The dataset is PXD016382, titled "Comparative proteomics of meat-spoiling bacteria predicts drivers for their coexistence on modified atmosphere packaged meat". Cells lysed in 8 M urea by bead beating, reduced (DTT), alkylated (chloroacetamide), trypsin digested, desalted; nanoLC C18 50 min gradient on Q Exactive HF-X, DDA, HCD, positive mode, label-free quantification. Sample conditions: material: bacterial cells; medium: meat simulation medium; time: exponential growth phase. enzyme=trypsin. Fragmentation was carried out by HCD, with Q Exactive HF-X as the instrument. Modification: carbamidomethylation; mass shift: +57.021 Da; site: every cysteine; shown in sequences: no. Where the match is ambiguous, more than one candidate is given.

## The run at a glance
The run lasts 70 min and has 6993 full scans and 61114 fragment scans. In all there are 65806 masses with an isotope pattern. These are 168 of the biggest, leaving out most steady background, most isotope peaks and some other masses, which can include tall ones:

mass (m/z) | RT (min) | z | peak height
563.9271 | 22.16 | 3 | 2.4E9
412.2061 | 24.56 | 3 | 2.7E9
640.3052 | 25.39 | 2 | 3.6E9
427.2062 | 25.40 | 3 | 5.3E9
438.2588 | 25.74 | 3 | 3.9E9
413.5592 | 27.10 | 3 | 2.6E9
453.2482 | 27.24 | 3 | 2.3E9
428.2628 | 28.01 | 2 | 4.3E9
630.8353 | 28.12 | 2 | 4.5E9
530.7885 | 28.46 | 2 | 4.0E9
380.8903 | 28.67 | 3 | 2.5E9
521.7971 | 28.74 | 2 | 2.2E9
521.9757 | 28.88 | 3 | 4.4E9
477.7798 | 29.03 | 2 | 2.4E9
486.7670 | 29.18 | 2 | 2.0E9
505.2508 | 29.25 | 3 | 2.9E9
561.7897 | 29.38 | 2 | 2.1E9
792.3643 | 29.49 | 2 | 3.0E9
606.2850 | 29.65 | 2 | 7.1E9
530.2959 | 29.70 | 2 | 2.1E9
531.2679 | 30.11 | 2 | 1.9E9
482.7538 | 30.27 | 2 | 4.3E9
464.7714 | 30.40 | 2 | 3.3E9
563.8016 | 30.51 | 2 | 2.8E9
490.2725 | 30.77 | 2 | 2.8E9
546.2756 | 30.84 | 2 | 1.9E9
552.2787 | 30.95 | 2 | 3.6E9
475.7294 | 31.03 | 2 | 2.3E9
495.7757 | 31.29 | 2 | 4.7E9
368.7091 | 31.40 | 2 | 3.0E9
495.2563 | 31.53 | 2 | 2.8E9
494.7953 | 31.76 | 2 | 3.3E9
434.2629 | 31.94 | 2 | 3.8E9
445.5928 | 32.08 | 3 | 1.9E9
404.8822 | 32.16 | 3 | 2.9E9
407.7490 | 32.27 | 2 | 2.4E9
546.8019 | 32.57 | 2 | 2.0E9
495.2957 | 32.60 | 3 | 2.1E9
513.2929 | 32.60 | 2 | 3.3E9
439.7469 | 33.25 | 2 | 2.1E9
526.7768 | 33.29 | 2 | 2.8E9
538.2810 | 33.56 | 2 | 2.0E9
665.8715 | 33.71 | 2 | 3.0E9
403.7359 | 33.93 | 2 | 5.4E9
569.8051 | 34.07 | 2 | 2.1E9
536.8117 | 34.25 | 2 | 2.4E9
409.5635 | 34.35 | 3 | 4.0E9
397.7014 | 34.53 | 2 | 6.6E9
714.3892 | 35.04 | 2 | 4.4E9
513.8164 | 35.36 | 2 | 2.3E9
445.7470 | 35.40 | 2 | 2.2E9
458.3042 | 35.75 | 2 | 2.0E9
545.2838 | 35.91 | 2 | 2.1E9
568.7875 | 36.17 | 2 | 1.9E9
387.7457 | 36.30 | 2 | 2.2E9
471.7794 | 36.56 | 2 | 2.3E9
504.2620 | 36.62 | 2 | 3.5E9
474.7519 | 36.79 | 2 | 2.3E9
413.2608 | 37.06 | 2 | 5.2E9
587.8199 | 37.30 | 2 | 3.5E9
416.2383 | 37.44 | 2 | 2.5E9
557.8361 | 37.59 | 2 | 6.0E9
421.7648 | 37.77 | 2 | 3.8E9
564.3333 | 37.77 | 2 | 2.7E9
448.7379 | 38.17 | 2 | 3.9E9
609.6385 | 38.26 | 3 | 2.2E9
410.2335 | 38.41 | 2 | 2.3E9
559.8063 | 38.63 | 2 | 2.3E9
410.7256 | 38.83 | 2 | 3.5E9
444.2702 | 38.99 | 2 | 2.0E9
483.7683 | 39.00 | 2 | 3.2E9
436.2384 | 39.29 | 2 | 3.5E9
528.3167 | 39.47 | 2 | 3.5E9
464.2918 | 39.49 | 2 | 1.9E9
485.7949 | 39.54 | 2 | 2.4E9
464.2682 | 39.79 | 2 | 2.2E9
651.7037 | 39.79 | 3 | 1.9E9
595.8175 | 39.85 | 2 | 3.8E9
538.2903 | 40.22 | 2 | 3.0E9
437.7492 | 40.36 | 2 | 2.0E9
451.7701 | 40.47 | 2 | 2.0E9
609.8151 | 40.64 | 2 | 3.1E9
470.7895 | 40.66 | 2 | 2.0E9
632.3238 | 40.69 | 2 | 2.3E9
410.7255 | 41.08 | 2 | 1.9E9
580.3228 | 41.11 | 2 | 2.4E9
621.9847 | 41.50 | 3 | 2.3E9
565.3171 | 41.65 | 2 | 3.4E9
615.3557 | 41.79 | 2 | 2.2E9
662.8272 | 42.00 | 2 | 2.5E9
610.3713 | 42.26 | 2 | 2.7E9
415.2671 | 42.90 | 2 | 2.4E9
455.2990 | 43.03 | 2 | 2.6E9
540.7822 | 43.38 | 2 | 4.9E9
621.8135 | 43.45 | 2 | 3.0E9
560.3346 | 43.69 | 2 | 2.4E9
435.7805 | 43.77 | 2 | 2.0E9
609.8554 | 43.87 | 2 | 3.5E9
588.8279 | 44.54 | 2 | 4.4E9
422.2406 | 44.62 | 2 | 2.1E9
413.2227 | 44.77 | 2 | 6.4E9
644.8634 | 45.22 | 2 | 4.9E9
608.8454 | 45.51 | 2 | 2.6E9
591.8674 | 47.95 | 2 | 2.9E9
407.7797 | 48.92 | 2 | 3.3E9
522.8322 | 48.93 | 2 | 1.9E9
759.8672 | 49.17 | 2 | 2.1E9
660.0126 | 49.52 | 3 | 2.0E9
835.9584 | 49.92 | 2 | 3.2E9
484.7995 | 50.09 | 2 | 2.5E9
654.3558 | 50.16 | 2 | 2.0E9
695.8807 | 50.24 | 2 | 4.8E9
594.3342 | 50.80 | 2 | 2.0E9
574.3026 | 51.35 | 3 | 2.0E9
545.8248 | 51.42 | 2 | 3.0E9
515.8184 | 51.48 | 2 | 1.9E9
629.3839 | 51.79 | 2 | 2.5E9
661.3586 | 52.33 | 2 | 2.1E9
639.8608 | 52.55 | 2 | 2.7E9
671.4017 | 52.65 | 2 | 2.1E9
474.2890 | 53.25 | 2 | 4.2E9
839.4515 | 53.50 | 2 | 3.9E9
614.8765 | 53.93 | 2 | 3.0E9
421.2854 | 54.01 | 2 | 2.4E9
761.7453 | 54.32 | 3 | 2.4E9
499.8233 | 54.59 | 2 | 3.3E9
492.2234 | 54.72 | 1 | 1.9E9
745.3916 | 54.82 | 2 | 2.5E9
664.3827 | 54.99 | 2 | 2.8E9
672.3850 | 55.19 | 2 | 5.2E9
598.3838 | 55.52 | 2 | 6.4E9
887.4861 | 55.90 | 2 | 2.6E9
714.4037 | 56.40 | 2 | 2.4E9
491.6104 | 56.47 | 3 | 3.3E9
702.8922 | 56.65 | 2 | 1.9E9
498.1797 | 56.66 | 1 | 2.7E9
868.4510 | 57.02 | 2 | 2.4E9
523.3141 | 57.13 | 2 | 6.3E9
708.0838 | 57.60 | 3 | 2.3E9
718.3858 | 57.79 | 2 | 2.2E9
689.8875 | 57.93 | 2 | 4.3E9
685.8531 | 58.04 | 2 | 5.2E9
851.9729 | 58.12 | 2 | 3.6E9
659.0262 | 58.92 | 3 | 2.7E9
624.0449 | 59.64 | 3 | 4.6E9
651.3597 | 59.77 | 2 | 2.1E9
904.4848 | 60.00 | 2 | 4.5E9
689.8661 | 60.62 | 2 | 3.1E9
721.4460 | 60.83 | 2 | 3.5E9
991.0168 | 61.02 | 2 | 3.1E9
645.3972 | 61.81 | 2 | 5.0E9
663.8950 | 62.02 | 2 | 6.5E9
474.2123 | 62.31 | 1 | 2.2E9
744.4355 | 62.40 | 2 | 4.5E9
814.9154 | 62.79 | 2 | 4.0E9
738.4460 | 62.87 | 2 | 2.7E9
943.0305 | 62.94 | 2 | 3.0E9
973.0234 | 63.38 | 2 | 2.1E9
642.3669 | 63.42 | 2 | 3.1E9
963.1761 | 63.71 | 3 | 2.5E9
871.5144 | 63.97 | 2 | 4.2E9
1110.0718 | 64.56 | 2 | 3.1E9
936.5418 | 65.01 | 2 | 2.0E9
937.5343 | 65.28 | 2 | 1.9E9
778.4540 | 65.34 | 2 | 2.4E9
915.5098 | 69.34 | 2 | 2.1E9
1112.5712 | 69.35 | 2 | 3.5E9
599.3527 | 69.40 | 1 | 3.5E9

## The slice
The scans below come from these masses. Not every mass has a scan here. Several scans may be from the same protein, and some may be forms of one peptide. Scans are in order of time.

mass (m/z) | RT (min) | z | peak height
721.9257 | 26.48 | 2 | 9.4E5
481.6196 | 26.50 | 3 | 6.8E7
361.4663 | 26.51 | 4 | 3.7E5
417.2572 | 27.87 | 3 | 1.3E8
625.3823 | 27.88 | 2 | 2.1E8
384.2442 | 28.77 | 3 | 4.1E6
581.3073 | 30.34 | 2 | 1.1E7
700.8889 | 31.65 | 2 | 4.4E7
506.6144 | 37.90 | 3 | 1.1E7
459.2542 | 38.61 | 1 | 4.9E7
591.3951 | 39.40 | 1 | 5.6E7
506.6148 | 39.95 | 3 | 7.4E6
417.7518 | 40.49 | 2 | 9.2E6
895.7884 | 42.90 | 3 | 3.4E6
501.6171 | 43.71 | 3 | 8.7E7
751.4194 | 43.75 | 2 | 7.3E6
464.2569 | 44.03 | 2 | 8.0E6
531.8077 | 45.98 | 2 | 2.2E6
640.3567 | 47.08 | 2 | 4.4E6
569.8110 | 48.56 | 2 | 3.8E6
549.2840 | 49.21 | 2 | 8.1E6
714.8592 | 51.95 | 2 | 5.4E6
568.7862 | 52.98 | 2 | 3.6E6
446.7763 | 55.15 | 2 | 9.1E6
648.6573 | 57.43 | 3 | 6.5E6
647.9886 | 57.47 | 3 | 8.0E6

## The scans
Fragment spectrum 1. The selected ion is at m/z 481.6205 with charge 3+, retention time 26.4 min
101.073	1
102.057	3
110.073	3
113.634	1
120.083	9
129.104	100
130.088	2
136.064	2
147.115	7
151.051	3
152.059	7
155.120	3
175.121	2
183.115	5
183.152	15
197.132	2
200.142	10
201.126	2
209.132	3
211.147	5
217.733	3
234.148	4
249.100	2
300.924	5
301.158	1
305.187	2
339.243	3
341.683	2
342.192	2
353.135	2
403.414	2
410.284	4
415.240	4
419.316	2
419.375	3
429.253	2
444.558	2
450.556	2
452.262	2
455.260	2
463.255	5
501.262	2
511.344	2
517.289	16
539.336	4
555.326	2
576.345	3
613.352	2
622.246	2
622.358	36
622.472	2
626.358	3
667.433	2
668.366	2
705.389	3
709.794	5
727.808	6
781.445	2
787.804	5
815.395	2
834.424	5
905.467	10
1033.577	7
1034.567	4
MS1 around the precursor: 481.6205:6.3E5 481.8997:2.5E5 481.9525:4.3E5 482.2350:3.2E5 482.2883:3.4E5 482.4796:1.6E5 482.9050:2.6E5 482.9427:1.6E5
Top hit: AKPIKAEEISAASK
Certainty: 0.99
Source protein: Membrane protein insertase YidC (yidC, A0AAW8R8J6)
Ions assigned:
y1	147.115
y2	234.148
y3	305.187
y5	463.255
y6	576.345
y7	705.389
y8	834.424
y9	905.467
y10	1033.577
y10 2+	517.289
y12 2+	622.358
y12 3+	415.240
b2	200.142
b4	410.284
y1-H2O	129.104
y1-NH3	130.088
y12-H2O 2+	613.352
b2-NH3	183.115
b4-NH3 2+	197.132
KPI internal	339.243
imm(E)	102.057

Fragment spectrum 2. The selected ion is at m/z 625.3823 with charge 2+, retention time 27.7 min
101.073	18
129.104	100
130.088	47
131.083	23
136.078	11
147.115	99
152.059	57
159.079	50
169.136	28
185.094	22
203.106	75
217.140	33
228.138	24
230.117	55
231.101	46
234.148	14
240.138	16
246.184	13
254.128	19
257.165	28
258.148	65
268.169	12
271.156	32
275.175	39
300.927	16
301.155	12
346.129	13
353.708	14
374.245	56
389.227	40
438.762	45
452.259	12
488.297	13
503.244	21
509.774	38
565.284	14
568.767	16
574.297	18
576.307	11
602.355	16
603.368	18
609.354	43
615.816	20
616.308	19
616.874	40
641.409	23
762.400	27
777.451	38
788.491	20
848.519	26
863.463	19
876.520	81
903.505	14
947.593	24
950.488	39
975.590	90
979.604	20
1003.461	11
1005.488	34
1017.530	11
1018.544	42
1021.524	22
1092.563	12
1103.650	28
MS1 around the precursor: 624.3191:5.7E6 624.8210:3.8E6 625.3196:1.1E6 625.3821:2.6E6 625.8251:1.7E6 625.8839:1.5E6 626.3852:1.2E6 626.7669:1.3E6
Top hit: NRPIQPAVVQK
Certainty: 0.99
Source protein: Membrane protein insertase YidC (yidC, A0AAW8R8J6)
Ions assigned:
y1	147.115
y2	275.175
y3	374.245
y6	641.409
y9	979.604
b2	271.156
b5	609.354
b6 2+	353.708
b7	777.451
b7 2+	389.227
b8	876.520
b8 2+	438.762
b9	975.590
b9 2+	488.297
b10	1103.650
y1-H2O	129.104
y1-NH3	130.088
y2-H2O	257.165
y2-NH3	258.148
b2-NH3	254.128
a8	848.519
a9	947.593
precursor-NH3 2+	616.874
PAV internal	268.169
imm(Q)	101.073
Probable co-eluting peptide: SAAASTSVQVDSK, 2+, precursor 625.82. Ions: b2 159.079, b3 230.117, y2 234.148, b4 301.155, y5 576.307, y8 863.463, y9 950.488, y10 1021.524, y11 1092.563

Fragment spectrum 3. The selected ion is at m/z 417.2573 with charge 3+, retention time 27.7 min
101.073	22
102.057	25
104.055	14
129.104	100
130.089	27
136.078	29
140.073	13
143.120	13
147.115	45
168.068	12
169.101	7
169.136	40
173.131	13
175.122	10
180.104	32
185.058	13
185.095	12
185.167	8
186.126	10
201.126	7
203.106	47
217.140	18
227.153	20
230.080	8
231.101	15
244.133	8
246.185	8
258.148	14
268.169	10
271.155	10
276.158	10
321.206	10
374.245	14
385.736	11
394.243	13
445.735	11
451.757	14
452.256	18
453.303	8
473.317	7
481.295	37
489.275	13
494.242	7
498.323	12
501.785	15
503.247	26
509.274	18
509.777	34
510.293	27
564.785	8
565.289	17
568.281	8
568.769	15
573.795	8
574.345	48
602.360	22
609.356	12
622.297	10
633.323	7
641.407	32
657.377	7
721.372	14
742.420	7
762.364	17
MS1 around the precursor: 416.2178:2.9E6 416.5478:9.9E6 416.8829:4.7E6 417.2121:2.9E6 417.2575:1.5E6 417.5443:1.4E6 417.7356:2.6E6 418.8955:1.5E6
The same neutral mass as scan 2, in a different charge state and at about the same time. Recurring here: scan 2's b2, b5, y1, y3 and y6.
Top hit: NRPIQPAVVQK
Certainty: 0.99
Source protein: Membrane protein insertase YidC (yidC, A0AAW8R8J6)
Ions assigned:
y1	147.115
y3	374.245
y4	473.317
y6	641.407
y6 2+	321.206
b2	271.155
b4	481.295
b5	609.356
y1-H2O	129.104
y1-NH3	130.089
y2-NH3	258.148
a4	453.303
PAV internal	268.169
imm(Q)	101.073

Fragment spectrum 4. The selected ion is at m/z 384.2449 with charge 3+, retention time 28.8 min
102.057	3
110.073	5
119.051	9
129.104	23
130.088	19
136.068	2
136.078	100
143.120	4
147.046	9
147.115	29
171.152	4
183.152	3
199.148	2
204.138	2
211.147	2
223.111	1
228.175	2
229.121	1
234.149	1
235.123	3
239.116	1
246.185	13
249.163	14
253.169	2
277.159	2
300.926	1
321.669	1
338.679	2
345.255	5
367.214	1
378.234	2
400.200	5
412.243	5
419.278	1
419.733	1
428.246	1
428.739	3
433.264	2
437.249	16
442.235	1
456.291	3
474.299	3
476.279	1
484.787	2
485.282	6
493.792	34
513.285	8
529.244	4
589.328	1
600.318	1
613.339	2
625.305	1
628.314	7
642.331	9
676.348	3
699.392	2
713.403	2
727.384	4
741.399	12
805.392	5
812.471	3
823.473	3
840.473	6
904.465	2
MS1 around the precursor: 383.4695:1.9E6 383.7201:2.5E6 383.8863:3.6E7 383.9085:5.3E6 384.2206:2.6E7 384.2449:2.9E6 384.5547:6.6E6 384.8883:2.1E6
Top hit: KVVPLHEISK at M+1
Certainty: 0.99
Source protein: Uncharacterized protein (CKN69_12795, A0A7Z8CWR6)
Ions assigned:
y1	147.115
y2	234.149
y4	476.279
y5	613.339
y7	823.473
y7 2+	412.243
b2	228.175
y1-H2O	129.104
y1-NH3	130.088
b2-NH3	211.147
b4-NH3 2+	204.138
b9-NH3 2+	493.792
precursor-NH3 3+	378.234
imm(E)	102.057
imm(H)	110.073

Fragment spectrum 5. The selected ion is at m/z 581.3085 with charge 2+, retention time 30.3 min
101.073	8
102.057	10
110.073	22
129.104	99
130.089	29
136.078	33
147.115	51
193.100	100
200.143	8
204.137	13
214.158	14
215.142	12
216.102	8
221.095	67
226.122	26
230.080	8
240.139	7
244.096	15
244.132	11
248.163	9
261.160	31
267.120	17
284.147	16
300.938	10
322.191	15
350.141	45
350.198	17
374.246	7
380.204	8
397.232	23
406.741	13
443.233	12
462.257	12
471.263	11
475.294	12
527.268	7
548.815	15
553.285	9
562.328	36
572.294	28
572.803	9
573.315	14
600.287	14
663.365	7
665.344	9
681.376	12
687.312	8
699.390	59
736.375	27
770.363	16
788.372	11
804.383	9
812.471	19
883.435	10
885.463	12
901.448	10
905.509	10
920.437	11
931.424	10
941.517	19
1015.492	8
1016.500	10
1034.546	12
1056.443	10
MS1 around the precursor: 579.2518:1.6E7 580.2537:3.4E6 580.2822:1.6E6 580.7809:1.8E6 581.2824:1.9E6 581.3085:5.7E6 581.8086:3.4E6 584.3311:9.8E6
Top hit: GYEIHSTINK
Certainty: 0.99
Source protein: Uncharacterized protein (CKN69_12795, A0A7Z8CWR6)
Ions assigned:
y1	147.115
y2	261.160
y3	374.246
y4	475.294
y5	562.328
y6	699.390
y6 2+	350.198
y7	812.471
y7 2+	406.741
y8	941.517
y8 2+	471.263
b2	221.095
b3	350.141
b5	600.287
b7	788.372
b8	901.448
b9	1015.492
y1-H2O	129.104
y1-NH3	130.089
y2-NH3	244.132
y6-H2O	681.376
y8-H2O 2+	462.257
b7-H2O	770.363
a2	193.100
a5	572.294
TI internal	215.142
imm(E)	102.057
imm(H)	110.073
imm(Y)	136.078
b9 isotope	1016.500

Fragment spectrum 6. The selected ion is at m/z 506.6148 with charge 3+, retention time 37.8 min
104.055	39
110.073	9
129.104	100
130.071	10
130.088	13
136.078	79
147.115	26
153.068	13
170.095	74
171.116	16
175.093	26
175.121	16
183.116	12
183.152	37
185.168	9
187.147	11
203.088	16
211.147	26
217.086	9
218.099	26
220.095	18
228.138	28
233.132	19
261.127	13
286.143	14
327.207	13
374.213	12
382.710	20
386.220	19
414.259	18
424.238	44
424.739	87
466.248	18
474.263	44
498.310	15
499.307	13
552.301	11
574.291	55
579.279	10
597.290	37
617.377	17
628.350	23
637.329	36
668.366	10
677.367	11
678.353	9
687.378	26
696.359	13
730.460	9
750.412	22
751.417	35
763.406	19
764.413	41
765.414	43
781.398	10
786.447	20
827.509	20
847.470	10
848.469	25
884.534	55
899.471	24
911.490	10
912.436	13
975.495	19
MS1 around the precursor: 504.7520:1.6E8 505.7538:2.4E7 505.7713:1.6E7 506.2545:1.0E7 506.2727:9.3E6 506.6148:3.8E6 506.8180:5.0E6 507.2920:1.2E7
Top hit: MAVIKPEM[Oxidation]DVIQK
Certainty: 0.90
Source protein: Membrane protein insertase YidC (yidC, A0AAW8R8J6)
Ions assigned:
y1	147.115
y8	975.495
y9 2+	552.301
b2	203.088
y1-NH3	130.088
b7-H2O	751.417
a2	175.093
imm(M)	104.055

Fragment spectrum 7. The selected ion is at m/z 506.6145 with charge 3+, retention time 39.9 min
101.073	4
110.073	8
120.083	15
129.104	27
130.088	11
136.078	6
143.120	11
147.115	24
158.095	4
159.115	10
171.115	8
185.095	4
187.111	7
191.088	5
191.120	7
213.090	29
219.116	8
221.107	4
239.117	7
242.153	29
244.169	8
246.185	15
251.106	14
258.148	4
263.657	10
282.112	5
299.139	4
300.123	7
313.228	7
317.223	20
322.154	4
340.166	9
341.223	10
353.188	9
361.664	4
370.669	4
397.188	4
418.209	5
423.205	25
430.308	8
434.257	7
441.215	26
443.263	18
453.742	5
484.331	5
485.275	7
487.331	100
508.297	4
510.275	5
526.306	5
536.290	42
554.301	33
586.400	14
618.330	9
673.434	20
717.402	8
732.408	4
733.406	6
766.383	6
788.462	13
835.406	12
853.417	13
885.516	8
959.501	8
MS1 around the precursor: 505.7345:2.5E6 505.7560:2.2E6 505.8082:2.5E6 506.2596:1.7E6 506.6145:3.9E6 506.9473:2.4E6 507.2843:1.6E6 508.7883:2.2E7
Top hit: M[Oxidation]AVIKPEMDVIQK
Certainty: 0.90
Source protein: Membrane protein insertase YidC (yidC, A0AAW8R8J6)
Ions assigned:
y1	147.115
y4	487.331
y4 2+	244.169
y6	733.406
y8	959.501
y1-H2O	129.104
y1-NH3	130.088
y2-NH3	258.148
a2	191.088
VIQ internal	341.223
imm(Q)	101.073

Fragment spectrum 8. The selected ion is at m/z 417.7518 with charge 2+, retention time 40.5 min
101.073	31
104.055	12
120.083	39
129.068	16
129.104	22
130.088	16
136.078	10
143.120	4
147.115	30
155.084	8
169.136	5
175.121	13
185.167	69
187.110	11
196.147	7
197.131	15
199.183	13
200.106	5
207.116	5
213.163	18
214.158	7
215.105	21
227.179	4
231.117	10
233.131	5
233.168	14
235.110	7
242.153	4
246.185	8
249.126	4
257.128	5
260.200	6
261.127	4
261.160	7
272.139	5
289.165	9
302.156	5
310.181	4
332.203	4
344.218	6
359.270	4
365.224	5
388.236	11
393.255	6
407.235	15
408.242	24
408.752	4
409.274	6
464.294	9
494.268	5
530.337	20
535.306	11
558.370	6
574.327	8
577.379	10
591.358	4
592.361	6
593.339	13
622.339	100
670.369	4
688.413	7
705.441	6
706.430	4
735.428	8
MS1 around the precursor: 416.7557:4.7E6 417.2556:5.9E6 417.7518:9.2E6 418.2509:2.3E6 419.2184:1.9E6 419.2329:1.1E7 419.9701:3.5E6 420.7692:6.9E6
Top hit: VISFVGGR
Certainty: 0.99
Source protein: Uncharacterized protein (CKN69_12795, A0A7Z8CWR6)
Ions assigned:
y1	175.121
y3	289.165
y4	388.236
y5	535.306
y6	622.339
y7	735.428
b2	213.163
y3-NH3	272.139
a2	185.167
imm(F)	120.083

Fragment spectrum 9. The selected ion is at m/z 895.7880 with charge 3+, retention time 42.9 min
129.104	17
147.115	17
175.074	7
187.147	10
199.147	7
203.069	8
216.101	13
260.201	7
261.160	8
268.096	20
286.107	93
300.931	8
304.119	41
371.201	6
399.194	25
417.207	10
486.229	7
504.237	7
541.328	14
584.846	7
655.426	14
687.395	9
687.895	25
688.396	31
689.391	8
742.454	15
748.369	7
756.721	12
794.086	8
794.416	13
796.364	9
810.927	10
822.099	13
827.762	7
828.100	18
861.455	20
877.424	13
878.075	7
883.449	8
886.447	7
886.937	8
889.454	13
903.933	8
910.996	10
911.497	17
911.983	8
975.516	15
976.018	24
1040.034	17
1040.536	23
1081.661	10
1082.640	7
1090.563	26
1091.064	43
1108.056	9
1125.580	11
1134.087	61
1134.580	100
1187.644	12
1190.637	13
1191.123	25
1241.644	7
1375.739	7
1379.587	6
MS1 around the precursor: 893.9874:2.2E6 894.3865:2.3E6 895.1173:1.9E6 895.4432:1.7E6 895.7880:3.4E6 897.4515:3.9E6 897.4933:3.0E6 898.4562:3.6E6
Top hit: DSTLSTEEVTHDEASPNKSPLNALK at M+2
Certainty: 0.99
Source protein: Uncharacterized protein (CKN69_12795, A0A7Z8CWR6)
Ions assigned:
y1	147.115
y2	260.201
y6	655.426
y7	742.454
y10	1081.661
y10 2+	541.328
y11 2+	584.846
y15 2+	810.927
y16 2+	861.455
y17 2+	910.996
y18 2+	975.516
y19 2+	1040.034
y20 2+	1090.563
y21 2+	1134.087
y22 2+	1190.637
y22 3+	794.086
y23 3+	827.762
b2	203.069
b3	304.119
b4	417.207
b5	504.237
y1-H2O	129.104
y21-NH3 2+	1125.580
b3-H2O	286.107
b4-H2O	399.194
b5-H2O	486.229
a2	175.074
precursor-NH3 3+	889.454
y22 3+ isotope	794.416
y23 3+ isotope	828.100
y17 2+ isotope	911.497
y18 2+ isotope	976.018
y19 2+ isotope	1040.536
y20 2+ isotope	1091.064
y21 2+ isotope	1134.580

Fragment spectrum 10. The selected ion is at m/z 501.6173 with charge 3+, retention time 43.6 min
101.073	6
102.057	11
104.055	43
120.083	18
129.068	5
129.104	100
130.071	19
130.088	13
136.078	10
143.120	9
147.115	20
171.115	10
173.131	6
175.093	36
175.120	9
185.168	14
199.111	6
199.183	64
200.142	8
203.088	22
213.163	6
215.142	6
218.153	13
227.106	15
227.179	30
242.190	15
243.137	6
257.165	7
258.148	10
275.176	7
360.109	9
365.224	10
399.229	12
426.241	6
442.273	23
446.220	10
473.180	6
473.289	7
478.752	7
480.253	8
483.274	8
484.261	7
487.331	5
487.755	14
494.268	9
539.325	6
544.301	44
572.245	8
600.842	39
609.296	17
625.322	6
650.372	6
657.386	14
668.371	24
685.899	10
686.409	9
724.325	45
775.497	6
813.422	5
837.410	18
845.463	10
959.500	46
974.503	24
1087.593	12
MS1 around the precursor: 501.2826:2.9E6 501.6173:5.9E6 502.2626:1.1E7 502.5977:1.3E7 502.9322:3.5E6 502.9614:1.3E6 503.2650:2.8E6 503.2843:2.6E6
Top hit: MAVIKPEMDVIQK at M+1
Certainty: 0.99
Source protein: Membrane protein insertase YidC (yidC, A0AAW8R8J6)
Ions assigned:
y1	147.115
y2	275.176
y4	487.331
y8	959.500
y8 2+	480.253
y9	1087.593
y9 2+	544.301
y10 2+	600.842
y12 2+	685.899
b2	203.088
y1-H2O	129.104
y1-NH3	130.088
y2-H2O	257.165
y2-NH3	258.148
a2	175.093
PEMD internal	473.180
PEMDV internal	572.245
imm(Q)	101.073
imm(E)	102.057
imm(M)	104.055

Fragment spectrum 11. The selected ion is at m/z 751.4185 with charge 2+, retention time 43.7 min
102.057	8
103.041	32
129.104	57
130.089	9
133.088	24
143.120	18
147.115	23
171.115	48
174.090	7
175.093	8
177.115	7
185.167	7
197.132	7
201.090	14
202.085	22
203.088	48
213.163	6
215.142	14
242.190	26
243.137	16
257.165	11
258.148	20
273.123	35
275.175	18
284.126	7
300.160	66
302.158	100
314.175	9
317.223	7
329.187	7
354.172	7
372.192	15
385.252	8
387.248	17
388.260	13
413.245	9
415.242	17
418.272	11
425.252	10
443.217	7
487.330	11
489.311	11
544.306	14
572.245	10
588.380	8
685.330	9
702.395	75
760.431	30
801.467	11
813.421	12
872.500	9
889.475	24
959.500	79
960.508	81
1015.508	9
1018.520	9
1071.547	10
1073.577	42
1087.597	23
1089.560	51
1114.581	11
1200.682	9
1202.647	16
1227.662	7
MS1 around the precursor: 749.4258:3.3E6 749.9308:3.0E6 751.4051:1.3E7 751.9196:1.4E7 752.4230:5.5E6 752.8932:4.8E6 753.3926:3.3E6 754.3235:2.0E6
Compared with scan 7, this peptide measures about 16.00 Da lighter. Recurring here: that scan's y1, y4 and y8.
Top hit: MAVIKPEMDVIQK
Certainty: 0.99
Source protein: Membrane protein insertase YidC (yidC, A0AAW8R8J6)
Ions assigned:
y1	147.115
y2	275.175
y3	388.260
y4	487.330
y8	959.500
y9	1087.597
y9 2+	544.306
y10	1200.682
b2	203.088
b3	302.158
b4	415.242
b9	1015.508
b10	1114.581
b11	1227.662
y1-H2O	129.104
y1-NH3	130.089
y2-H2O	257.165
y2-NH3	258.148
a2	175.093
a4	387.248
PEMDV internal	572.245
PEMDVI internal	685.330
imm(E)	102.057
Probable co-eluting peptide: VAEIEAEGDVATGIK, 2+, precursor 751.40. Ions: b2 171.115, b3 300.160, y3 317.223, b4 413.245, y4 418.272, y5 489.311, y6 588.380, y8 760.431, y9 889.475, y10 960.508, y11 1089.560, y12 1202.647

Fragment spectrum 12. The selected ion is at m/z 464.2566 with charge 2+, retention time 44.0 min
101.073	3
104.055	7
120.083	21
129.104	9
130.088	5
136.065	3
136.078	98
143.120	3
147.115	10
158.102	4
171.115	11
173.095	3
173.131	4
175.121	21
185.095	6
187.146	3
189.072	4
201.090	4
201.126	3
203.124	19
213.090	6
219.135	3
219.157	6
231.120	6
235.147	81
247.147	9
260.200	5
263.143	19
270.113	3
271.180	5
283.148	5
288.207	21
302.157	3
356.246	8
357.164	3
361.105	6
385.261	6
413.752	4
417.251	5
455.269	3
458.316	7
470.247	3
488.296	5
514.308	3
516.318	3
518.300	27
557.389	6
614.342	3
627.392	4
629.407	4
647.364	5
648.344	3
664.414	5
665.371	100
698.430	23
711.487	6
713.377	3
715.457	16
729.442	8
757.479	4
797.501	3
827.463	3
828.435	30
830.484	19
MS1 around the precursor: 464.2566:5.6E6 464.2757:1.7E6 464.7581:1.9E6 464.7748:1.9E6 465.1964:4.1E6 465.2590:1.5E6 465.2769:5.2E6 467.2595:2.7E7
Top hit: VYFTELR
Certainty: 0.98
Source protein: Uncharacterized protein (CKN69_12795, A0A7Z8CWR6)
Ions assigned:
y1	175.121
y2	288.207
y3	417.251
y4	518.300
y5	665.371
y6	828.435
b2	263.143
y2-NH3	271.180
y5-H2O	647.364
y5-NH3	648.344
a2	235.147
imm(F)	120.083
imm(Y)	136.078

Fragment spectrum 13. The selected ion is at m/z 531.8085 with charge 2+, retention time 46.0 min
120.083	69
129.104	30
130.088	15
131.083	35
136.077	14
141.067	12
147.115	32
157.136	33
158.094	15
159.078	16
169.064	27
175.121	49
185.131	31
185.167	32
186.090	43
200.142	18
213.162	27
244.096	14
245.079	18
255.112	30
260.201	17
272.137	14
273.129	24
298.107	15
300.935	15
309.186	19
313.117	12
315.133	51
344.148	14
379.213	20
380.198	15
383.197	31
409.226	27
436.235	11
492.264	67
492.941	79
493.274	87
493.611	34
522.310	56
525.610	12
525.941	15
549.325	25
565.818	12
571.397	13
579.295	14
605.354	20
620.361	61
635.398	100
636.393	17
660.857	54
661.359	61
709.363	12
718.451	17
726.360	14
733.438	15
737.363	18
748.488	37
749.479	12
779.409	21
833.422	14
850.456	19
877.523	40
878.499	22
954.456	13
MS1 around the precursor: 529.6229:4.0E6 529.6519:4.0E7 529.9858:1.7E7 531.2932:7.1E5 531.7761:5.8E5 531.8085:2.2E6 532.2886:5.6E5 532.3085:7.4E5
Top hit: ANEILLAYR
Certainty: 0.99
Source protein: Uncharacterized protein (CKN69_12795, A0A7Z8CWR6)
Ions assigned:
y1	175.121
y3	409.226
y4	522.310
y5	635.398
y6	748.488
y7	877.523
b2	186.090
b3	315.133
b2-NH3	169.064
b3-NH3	298.107
a2	158.094
imm(Y)	136.077

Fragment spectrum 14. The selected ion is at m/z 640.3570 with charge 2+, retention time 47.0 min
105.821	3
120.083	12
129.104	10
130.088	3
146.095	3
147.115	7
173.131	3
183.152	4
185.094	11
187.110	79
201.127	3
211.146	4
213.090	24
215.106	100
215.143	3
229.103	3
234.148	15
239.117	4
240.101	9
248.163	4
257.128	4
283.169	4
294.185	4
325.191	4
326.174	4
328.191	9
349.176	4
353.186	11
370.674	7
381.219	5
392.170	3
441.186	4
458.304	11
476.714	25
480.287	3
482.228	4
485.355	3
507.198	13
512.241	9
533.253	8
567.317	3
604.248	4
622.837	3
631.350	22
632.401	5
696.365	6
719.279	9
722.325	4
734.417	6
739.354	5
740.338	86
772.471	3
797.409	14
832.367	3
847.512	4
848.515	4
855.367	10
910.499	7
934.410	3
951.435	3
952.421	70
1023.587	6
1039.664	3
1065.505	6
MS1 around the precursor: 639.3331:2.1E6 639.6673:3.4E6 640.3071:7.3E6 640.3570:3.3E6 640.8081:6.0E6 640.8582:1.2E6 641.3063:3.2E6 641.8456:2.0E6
Top hit: QQLLTSEVSFK
Certainty: 0.99
Source protein: Uncharacterized protein (CKN69_12795, A0A7Z8CWR6)
Ions assigned:
y1	147.115
y2	294.185
y3	381.219
y4	480.287
y6	696.365
y7	797.409
y8	910.499
y9	1023.587
b2	257.128
y1-H2O	129.104
y1-NH3	130.088
b2-H2O	239.117
b2-NH3	240.101
b3-NH3	353.186
b5-NH3	567.317
precursor-H2O 2+	631.350
imm(F)	120.083

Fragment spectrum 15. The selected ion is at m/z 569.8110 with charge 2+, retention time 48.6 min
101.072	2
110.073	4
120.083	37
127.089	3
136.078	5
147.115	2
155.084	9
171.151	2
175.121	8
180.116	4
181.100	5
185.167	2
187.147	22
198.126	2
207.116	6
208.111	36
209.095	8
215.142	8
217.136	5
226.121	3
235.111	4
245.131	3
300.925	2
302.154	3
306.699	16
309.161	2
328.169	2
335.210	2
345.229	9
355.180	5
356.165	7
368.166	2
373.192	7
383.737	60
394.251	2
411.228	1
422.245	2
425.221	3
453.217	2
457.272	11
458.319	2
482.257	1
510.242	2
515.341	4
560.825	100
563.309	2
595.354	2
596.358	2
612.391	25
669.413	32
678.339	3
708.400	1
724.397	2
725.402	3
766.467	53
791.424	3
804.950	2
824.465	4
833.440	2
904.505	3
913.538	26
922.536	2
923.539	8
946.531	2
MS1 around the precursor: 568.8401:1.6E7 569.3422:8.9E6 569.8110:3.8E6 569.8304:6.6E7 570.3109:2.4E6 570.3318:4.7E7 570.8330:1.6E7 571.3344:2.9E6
Top hit: AYLIDSITDK
Certainty: 0.90
Source protein: Uncharacterized protein (CKN69_12795, A0A7Z8CWR6)
Ions assigned:
y1	147.115
y5	563.309
y6	678.339
y7	791.424
y8	904.505
b2	235.111
a2	207.116
imm(Y)	136.078
Probable co-eluting peptide: QPFPGPGLGIR, 2+, precursor 569.83. Ions: y1 175.121, b2 226.121, y3 345.229, b3 373.192, y6 612.391, y7 669.413, y8 766.467, y9 913.538

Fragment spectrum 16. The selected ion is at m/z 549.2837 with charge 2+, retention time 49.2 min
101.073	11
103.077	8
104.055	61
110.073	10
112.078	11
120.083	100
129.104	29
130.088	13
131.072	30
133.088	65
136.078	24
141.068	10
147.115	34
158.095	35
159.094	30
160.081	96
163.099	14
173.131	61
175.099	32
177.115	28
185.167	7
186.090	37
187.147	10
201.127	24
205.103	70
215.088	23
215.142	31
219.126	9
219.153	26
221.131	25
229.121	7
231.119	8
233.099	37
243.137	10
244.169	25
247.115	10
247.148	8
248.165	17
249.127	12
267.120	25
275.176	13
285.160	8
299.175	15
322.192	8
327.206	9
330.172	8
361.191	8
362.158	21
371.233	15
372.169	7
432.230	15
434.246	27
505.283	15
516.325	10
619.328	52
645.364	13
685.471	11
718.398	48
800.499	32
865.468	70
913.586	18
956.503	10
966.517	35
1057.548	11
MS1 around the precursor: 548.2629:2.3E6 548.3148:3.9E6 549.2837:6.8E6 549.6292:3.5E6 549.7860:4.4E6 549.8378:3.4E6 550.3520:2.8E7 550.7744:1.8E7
Top hit: MTFVNAWTK
Certainty: 0.99
Source protein: Uncharacterized protein (CKN69_12795, A0A7Z8CWR6)
Ions assigned:
y1	147.115
y2	248.165
y3	434.246
y4	505.283
y5	619.328
y6	718.398
y7	865.468
y8	966.517
b2	233.099
y1-H2O	129.104
y1-NH3	130.088
b2-H2O	215.088
b3-H2O	362.158
a2	205.103
FV-CO internal	219.153
TF-CO internal	221.131
FV internal	247.148
TF internal	249.127
VNA internal	285.160
FVN internal	361.191
NAW internal	372.169
FVNA internal	432.230
imm(M)	104.055
imm(F)	120.083
imm(W)	159.094
Probable co-eluting peptide: NAIDGGILVVK, 2+, precursor 549.84. Ions: b2 186.090, b3 299.175, y7 685.471, y8 800.499, y9 913.586

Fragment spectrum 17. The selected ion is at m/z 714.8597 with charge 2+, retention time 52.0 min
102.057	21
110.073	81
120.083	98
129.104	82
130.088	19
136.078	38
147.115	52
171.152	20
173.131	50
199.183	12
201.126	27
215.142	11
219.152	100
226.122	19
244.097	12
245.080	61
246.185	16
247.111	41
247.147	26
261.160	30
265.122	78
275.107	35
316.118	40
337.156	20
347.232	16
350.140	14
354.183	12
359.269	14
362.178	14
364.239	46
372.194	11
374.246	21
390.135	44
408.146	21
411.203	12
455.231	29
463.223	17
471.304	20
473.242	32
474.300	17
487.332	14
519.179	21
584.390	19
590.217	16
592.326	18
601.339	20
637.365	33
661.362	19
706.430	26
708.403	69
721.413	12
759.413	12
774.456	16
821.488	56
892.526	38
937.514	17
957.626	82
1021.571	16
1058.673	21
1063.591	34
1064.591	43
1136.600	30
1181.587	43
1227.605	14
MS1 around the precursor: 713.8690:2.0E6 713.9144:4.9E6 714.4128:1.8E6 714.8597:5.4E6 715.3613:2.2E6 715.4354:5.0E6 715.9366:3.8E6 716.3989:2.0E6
Top hit: EYDEALAYDLVK
Certainty: 0.99
Source protein: Uncharacterized protein (CKN69_12795, A0A7Z8CWR6)
Ions assigned:
y1	147.115
y2	246.185
y3	359.269
y4	474.300
y5	637.365
y6	708.403
y7	821.488
y8	892.526
y9	1021.571
y10	1136.600
b3	408.146
y1-H2O	129.104
y1-NH3	130.088
b2-H2O	275.107
b3-H2O	390.135
b4-H2O	519.179
b5-H2O	590.217
a1	102.057
a2	265.122
DEA internal	316.118
AYD internal	350.140
LAYD internal	463.223
imm(Y)	136.078
Probable co-eluting peptide: ENKTPIFLIINK, 2+, precursor 715.44. Ions: b2 244.097, y2 261.160, b3 372.194, y3 374.246, b4 473.242, y4 487.332, y8 957.626, y9 1058.673

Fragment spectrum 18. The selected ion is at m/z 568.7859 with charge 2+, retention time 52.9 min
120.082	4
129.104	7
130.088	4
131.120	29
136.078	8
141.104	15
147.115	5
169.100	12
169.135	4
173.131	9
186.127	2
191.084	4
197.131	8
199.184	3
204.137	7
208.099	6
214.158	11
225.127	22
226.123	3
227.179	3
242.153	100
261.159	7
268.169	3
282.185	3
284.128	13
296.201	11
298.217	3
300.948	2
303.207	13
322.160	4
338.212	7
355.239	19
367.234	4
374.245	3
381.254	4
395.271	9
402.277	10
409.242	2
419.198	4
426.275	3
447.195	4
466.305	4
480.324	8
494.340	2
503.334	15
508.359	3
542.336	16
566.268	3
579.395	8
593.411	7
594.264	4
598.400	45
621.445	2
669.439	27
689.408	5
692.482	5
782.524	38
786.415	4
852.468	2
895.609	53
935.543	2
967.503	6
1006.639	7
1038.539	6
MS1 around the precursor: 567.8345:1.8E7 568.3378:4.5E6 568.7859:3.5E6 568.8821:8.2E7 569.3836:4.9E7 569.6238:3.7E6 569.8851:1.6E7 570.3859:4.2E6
Top hit: unassigned

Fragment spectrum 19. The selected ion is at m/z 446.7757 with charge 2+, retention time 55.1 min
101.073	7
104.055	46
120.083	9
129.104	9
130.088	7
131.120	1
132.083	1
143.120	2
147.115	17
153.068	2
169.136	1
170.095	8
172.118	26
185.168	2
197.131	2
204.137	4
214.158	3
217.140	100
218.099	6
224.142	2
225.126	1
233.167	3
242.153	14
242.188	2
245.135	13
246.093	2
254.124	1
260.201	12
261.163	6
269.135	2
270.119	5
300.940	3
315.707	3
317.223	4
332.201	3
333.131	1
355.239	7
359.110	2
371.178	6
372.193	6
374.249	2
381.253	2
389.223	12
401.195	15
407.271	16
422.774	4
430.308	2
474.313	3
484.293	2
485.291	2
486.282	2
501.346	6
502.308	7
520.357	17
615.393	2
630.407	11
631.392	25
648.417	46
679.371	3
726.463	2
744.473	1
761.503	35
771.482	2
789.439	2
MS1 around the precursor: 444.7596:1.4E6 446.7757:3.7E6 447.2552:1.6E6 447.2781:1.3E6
Top hit: MLQLFLK
Certainty: 0.99
Source protein: YdiK family protein (MX635_07860, A0AAW8R9H2)
Ions assigned:
y1	147.115
y2	260.201
y3	407.271
y4	520.357
y5	648.417
y6	761.503
y6 2+	381.253
b2	245.135
b4	486.282
y1-H2O	129.104
y1-NH3	130.088
y2-H2O	242.188
y5-NH3	631.392
y6-NH3	744.473
a2	217.140
LQ-CO internal	214.158
LF-CO internal	233.167
LQ internal	242.153
LF internal	261.163
LQL internal	355.239
LFL internal	374.249
QLF internal	389.223
LQLF internal	502.308
imm(Q)	101.073
imm(M)	104.055
imm(F)	120.083

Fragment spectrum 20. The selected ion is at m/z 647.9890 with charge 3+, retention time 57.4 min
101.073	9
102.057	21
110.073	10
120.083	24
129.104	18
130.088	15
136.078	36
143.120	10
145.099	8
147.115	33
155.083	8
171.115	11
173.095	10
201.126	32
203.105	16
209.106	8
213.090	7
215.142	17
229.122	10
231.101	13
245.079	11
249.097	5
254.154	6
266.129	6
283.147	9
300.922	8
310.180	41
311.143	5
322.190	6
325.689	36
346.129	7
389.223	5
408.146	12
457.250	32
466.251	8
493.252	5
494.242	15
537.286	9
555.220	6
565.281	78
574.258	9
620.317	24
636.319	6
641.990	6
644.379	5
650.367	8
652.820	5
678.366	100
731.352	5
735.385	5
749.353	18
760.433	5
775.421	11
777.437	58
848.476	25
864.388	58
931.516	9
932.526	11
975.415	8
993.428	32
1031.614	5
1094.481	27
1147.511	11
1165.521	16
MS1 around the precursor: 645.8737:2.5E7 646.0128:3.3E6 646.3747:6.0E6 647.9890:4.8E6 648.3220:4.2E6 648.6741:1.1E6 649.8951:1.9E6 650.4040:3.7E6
Top hit: DLQHAIVATEDEYFYK
Certainty: 0.99
Source protein: Uncharacterized protein (CKN69_12795, A0A7Z8CWR6)
Ions assigned:
y1	147.115
y2	310.180
y3	457.250
y4	620.317
y6	864.388
y7	993.428
y8	1094.481
y9	1165.521
b2	229.122
b4	494.242
b5	565.281
b5 2+	283.147
b6	678.366
b7	777.437
b7 2+	389.223
b8	848.476
y1-H2O	129.104
y1-NH3	130.088
y5-H2O	731.352
y7-H2O	975.415
y9-H2O	1147.511
y9-H2O 2+	574.258
b9-H2O	931.516
b12-H2O 2+	652.820
a2	201.126
a5	537.286
a6	650.367
precursor-H2O 3+	641.990
VA-CO internal	143.120
AT-CO internal	145.099
AT-H2O internal	155.083
VA internal	171.115
AT internal	173.095
TE-CO internal	203.105
HA internal	209.106
TE-H2O internal	213.090
TE internal	231.101
ED internal	245.079
QH internal	266.129
YF internal	311.143
HAI internal	322.190
TED internal	346.129
DEY internal	408.146
DEYF internal	555.220
imm(Q)	101.073
imm(E)	102.057
imm(H)	110.073
imm(F)	120.083
imm(Y)	136.078

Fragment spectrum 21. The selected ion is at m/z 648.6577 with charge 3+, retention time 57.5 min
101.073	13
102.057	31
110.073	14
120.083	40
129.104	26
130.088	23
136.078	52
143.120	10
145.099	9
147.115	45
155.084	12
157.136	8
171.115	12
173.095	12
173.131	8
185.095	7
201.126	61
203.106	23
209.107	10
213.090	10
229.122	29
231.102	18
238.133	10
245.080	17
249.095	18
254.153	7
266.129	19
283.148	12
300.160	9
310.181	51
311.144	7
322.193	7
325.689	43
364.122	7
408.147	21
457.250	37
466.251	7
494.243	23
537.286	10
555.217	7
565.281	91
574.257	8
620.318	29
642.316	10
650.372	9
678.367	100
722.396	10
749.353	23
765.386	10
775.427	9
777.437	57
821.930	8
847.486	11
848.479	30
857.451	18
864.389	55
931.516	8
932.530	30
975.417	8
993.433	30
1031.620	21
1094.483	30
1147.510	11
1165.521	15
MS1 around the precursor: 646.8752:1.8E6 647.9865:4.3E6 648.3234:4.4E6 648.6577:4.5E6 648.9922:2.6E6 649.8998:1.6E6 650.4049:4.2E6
Top hit: DLQHAIVATEDEYFYK at M+2
Certainty: 0.99
Source protein: Uncharacterized protein (CKN69_12795, A0A7Z8CWR6)
Ions assigned:
y1	147.115
y2	310.181
y3	457.250
y4	620.318
y6	864.389
y7	993.433
y8	1094.483
y9	1165.521
b2	229.122
b4	494.243
b5	565.281
b5 2+	283.148
b6	678.367
b7	777.437
b8	848.479
y1-H2O	129.104
y1-NH3	130.088
y7-H2O	975.417
y9-H2O	1147.510
y9-H2O 2+	574.257
b9-H2O	931.516
a2	201.126
a4	466.251
a5	537.286
a6	650.372
precursor-NH3 3+	642.316
VA-CO internal	143.120
AT-CO internal	145.099
AT-H2O internal	155.084
VA internal	171.115
AT internal	173.095
TE-CO internal	203.106
HA internal	209.107
TE-H2O internal	213.090
TE internal	231.102
QH-CO internal	238.133
ED internal	245.080
QH internal	266.129
YF internal	311.144
HAI internal	322.193
DEY internal	408.147
DEYF internal	555.217
imm(Q)	101.073
imm(E)	102.057
imm(H)	110.073
imm(F)	120.083
imm(Y)	136.078

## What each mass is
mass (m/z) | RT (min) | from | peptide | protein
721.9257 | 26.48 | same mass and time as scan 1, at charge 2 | AKPIKAEEISAASK | yidC
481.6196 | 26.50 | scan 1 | AKPIKAEEISAASK | yidC
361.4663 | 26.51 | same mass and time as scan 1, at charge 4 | AKPIKAEEISAASK | yidC
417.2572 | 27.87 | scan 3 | NRPIQPAVVQK | yidC
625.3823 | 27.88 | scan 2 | NRPIQPAVVQK | yidC
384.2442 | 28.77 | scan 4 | KVVPLHEISK at M+1 | Uncharacterized protein (A0A7Z8CWR6)
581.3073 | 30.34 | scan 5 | GYEIHSTINK | Uncharacterized protein (A0A7Z8CWR6)
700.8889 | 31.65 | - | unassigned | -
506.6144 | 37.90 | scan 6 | MAVIKPEM[Oxidation]DVIQK | yidC
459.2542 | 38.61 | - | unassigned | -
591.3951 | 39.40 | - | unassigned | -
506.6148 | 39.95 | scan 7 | M[Oxidation]AVIKPEMDVIQK | yidC
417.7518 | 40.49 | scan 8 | VISFVGGR | Uncharacterized protein (A0A7Z8CWR6)
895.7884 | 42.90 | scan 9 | DSTLSTEEVTHDEASPNKSPLNALK at M+2 | Uncharacterized protein (A0A7Z8CWR6)
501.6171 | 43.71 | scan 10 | MAVIKPEMDVIQK at M+1 | yidC
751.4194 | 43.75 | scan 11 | MAVIKPEMDVIQK | yidC
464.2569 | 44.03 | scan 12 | VYFTELR | Uncharacterized protein (A0A7Z8CWR6)
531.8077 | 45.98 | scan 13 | ANEILLAYR | Uncharacterized protein (A0A7Z8CWR6)
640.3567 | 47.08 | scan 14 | QQLLTSEVSFK | Uncharacterized protein (A0A7Z8CWR6)
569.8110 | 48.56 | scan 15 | AYLIDSITDK | Uncharacterized protein (A0A7Z8CWR6)
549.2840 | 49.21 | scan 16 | MTFVNAWTK | Uncharacterized protein (A0A7Z8CWR6)
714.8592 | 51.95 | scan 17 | EYDEALAYDLVK | Uncharacterized protein (A0A7Z8CWR6)
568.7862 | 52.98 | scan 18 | unassigned | -
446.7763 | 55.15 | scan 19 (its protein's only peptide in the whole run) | MLQLFLK | YdiK family protein (A0AAW8R9H2) (rests on one peptide)
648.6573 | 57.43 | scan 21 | DLQHAIVATEDEYFYK at M+2 | Uncharacterized protein (A0A7Z8CWR6)
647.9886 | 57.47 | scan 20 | DLQHAIVATEDEYFYK | Uncharacterized protein (A0A7Z8CWR6)

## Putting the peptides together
- Scans 1, 2, 3, 6, 7, 10 and 11: 3 peptides of Membrane protein insertase YidC (yidC, A0AAW8R8J6). These scans cover residues 92-104 and 264-288 of its 305 residues.
- Scans 4, 5, 8, 9, 12, 13, 14, 15, 16, 17, 20 and 21: 11 peptides of Uncharacterized protein (CKN69_12795, A0A7Z8CWR6). These scans cover residues 44-77, 80-86, 188-213, 249-259, 262-270, 372-383, 449-458, 512-519 and 669-678 of its 945 residues.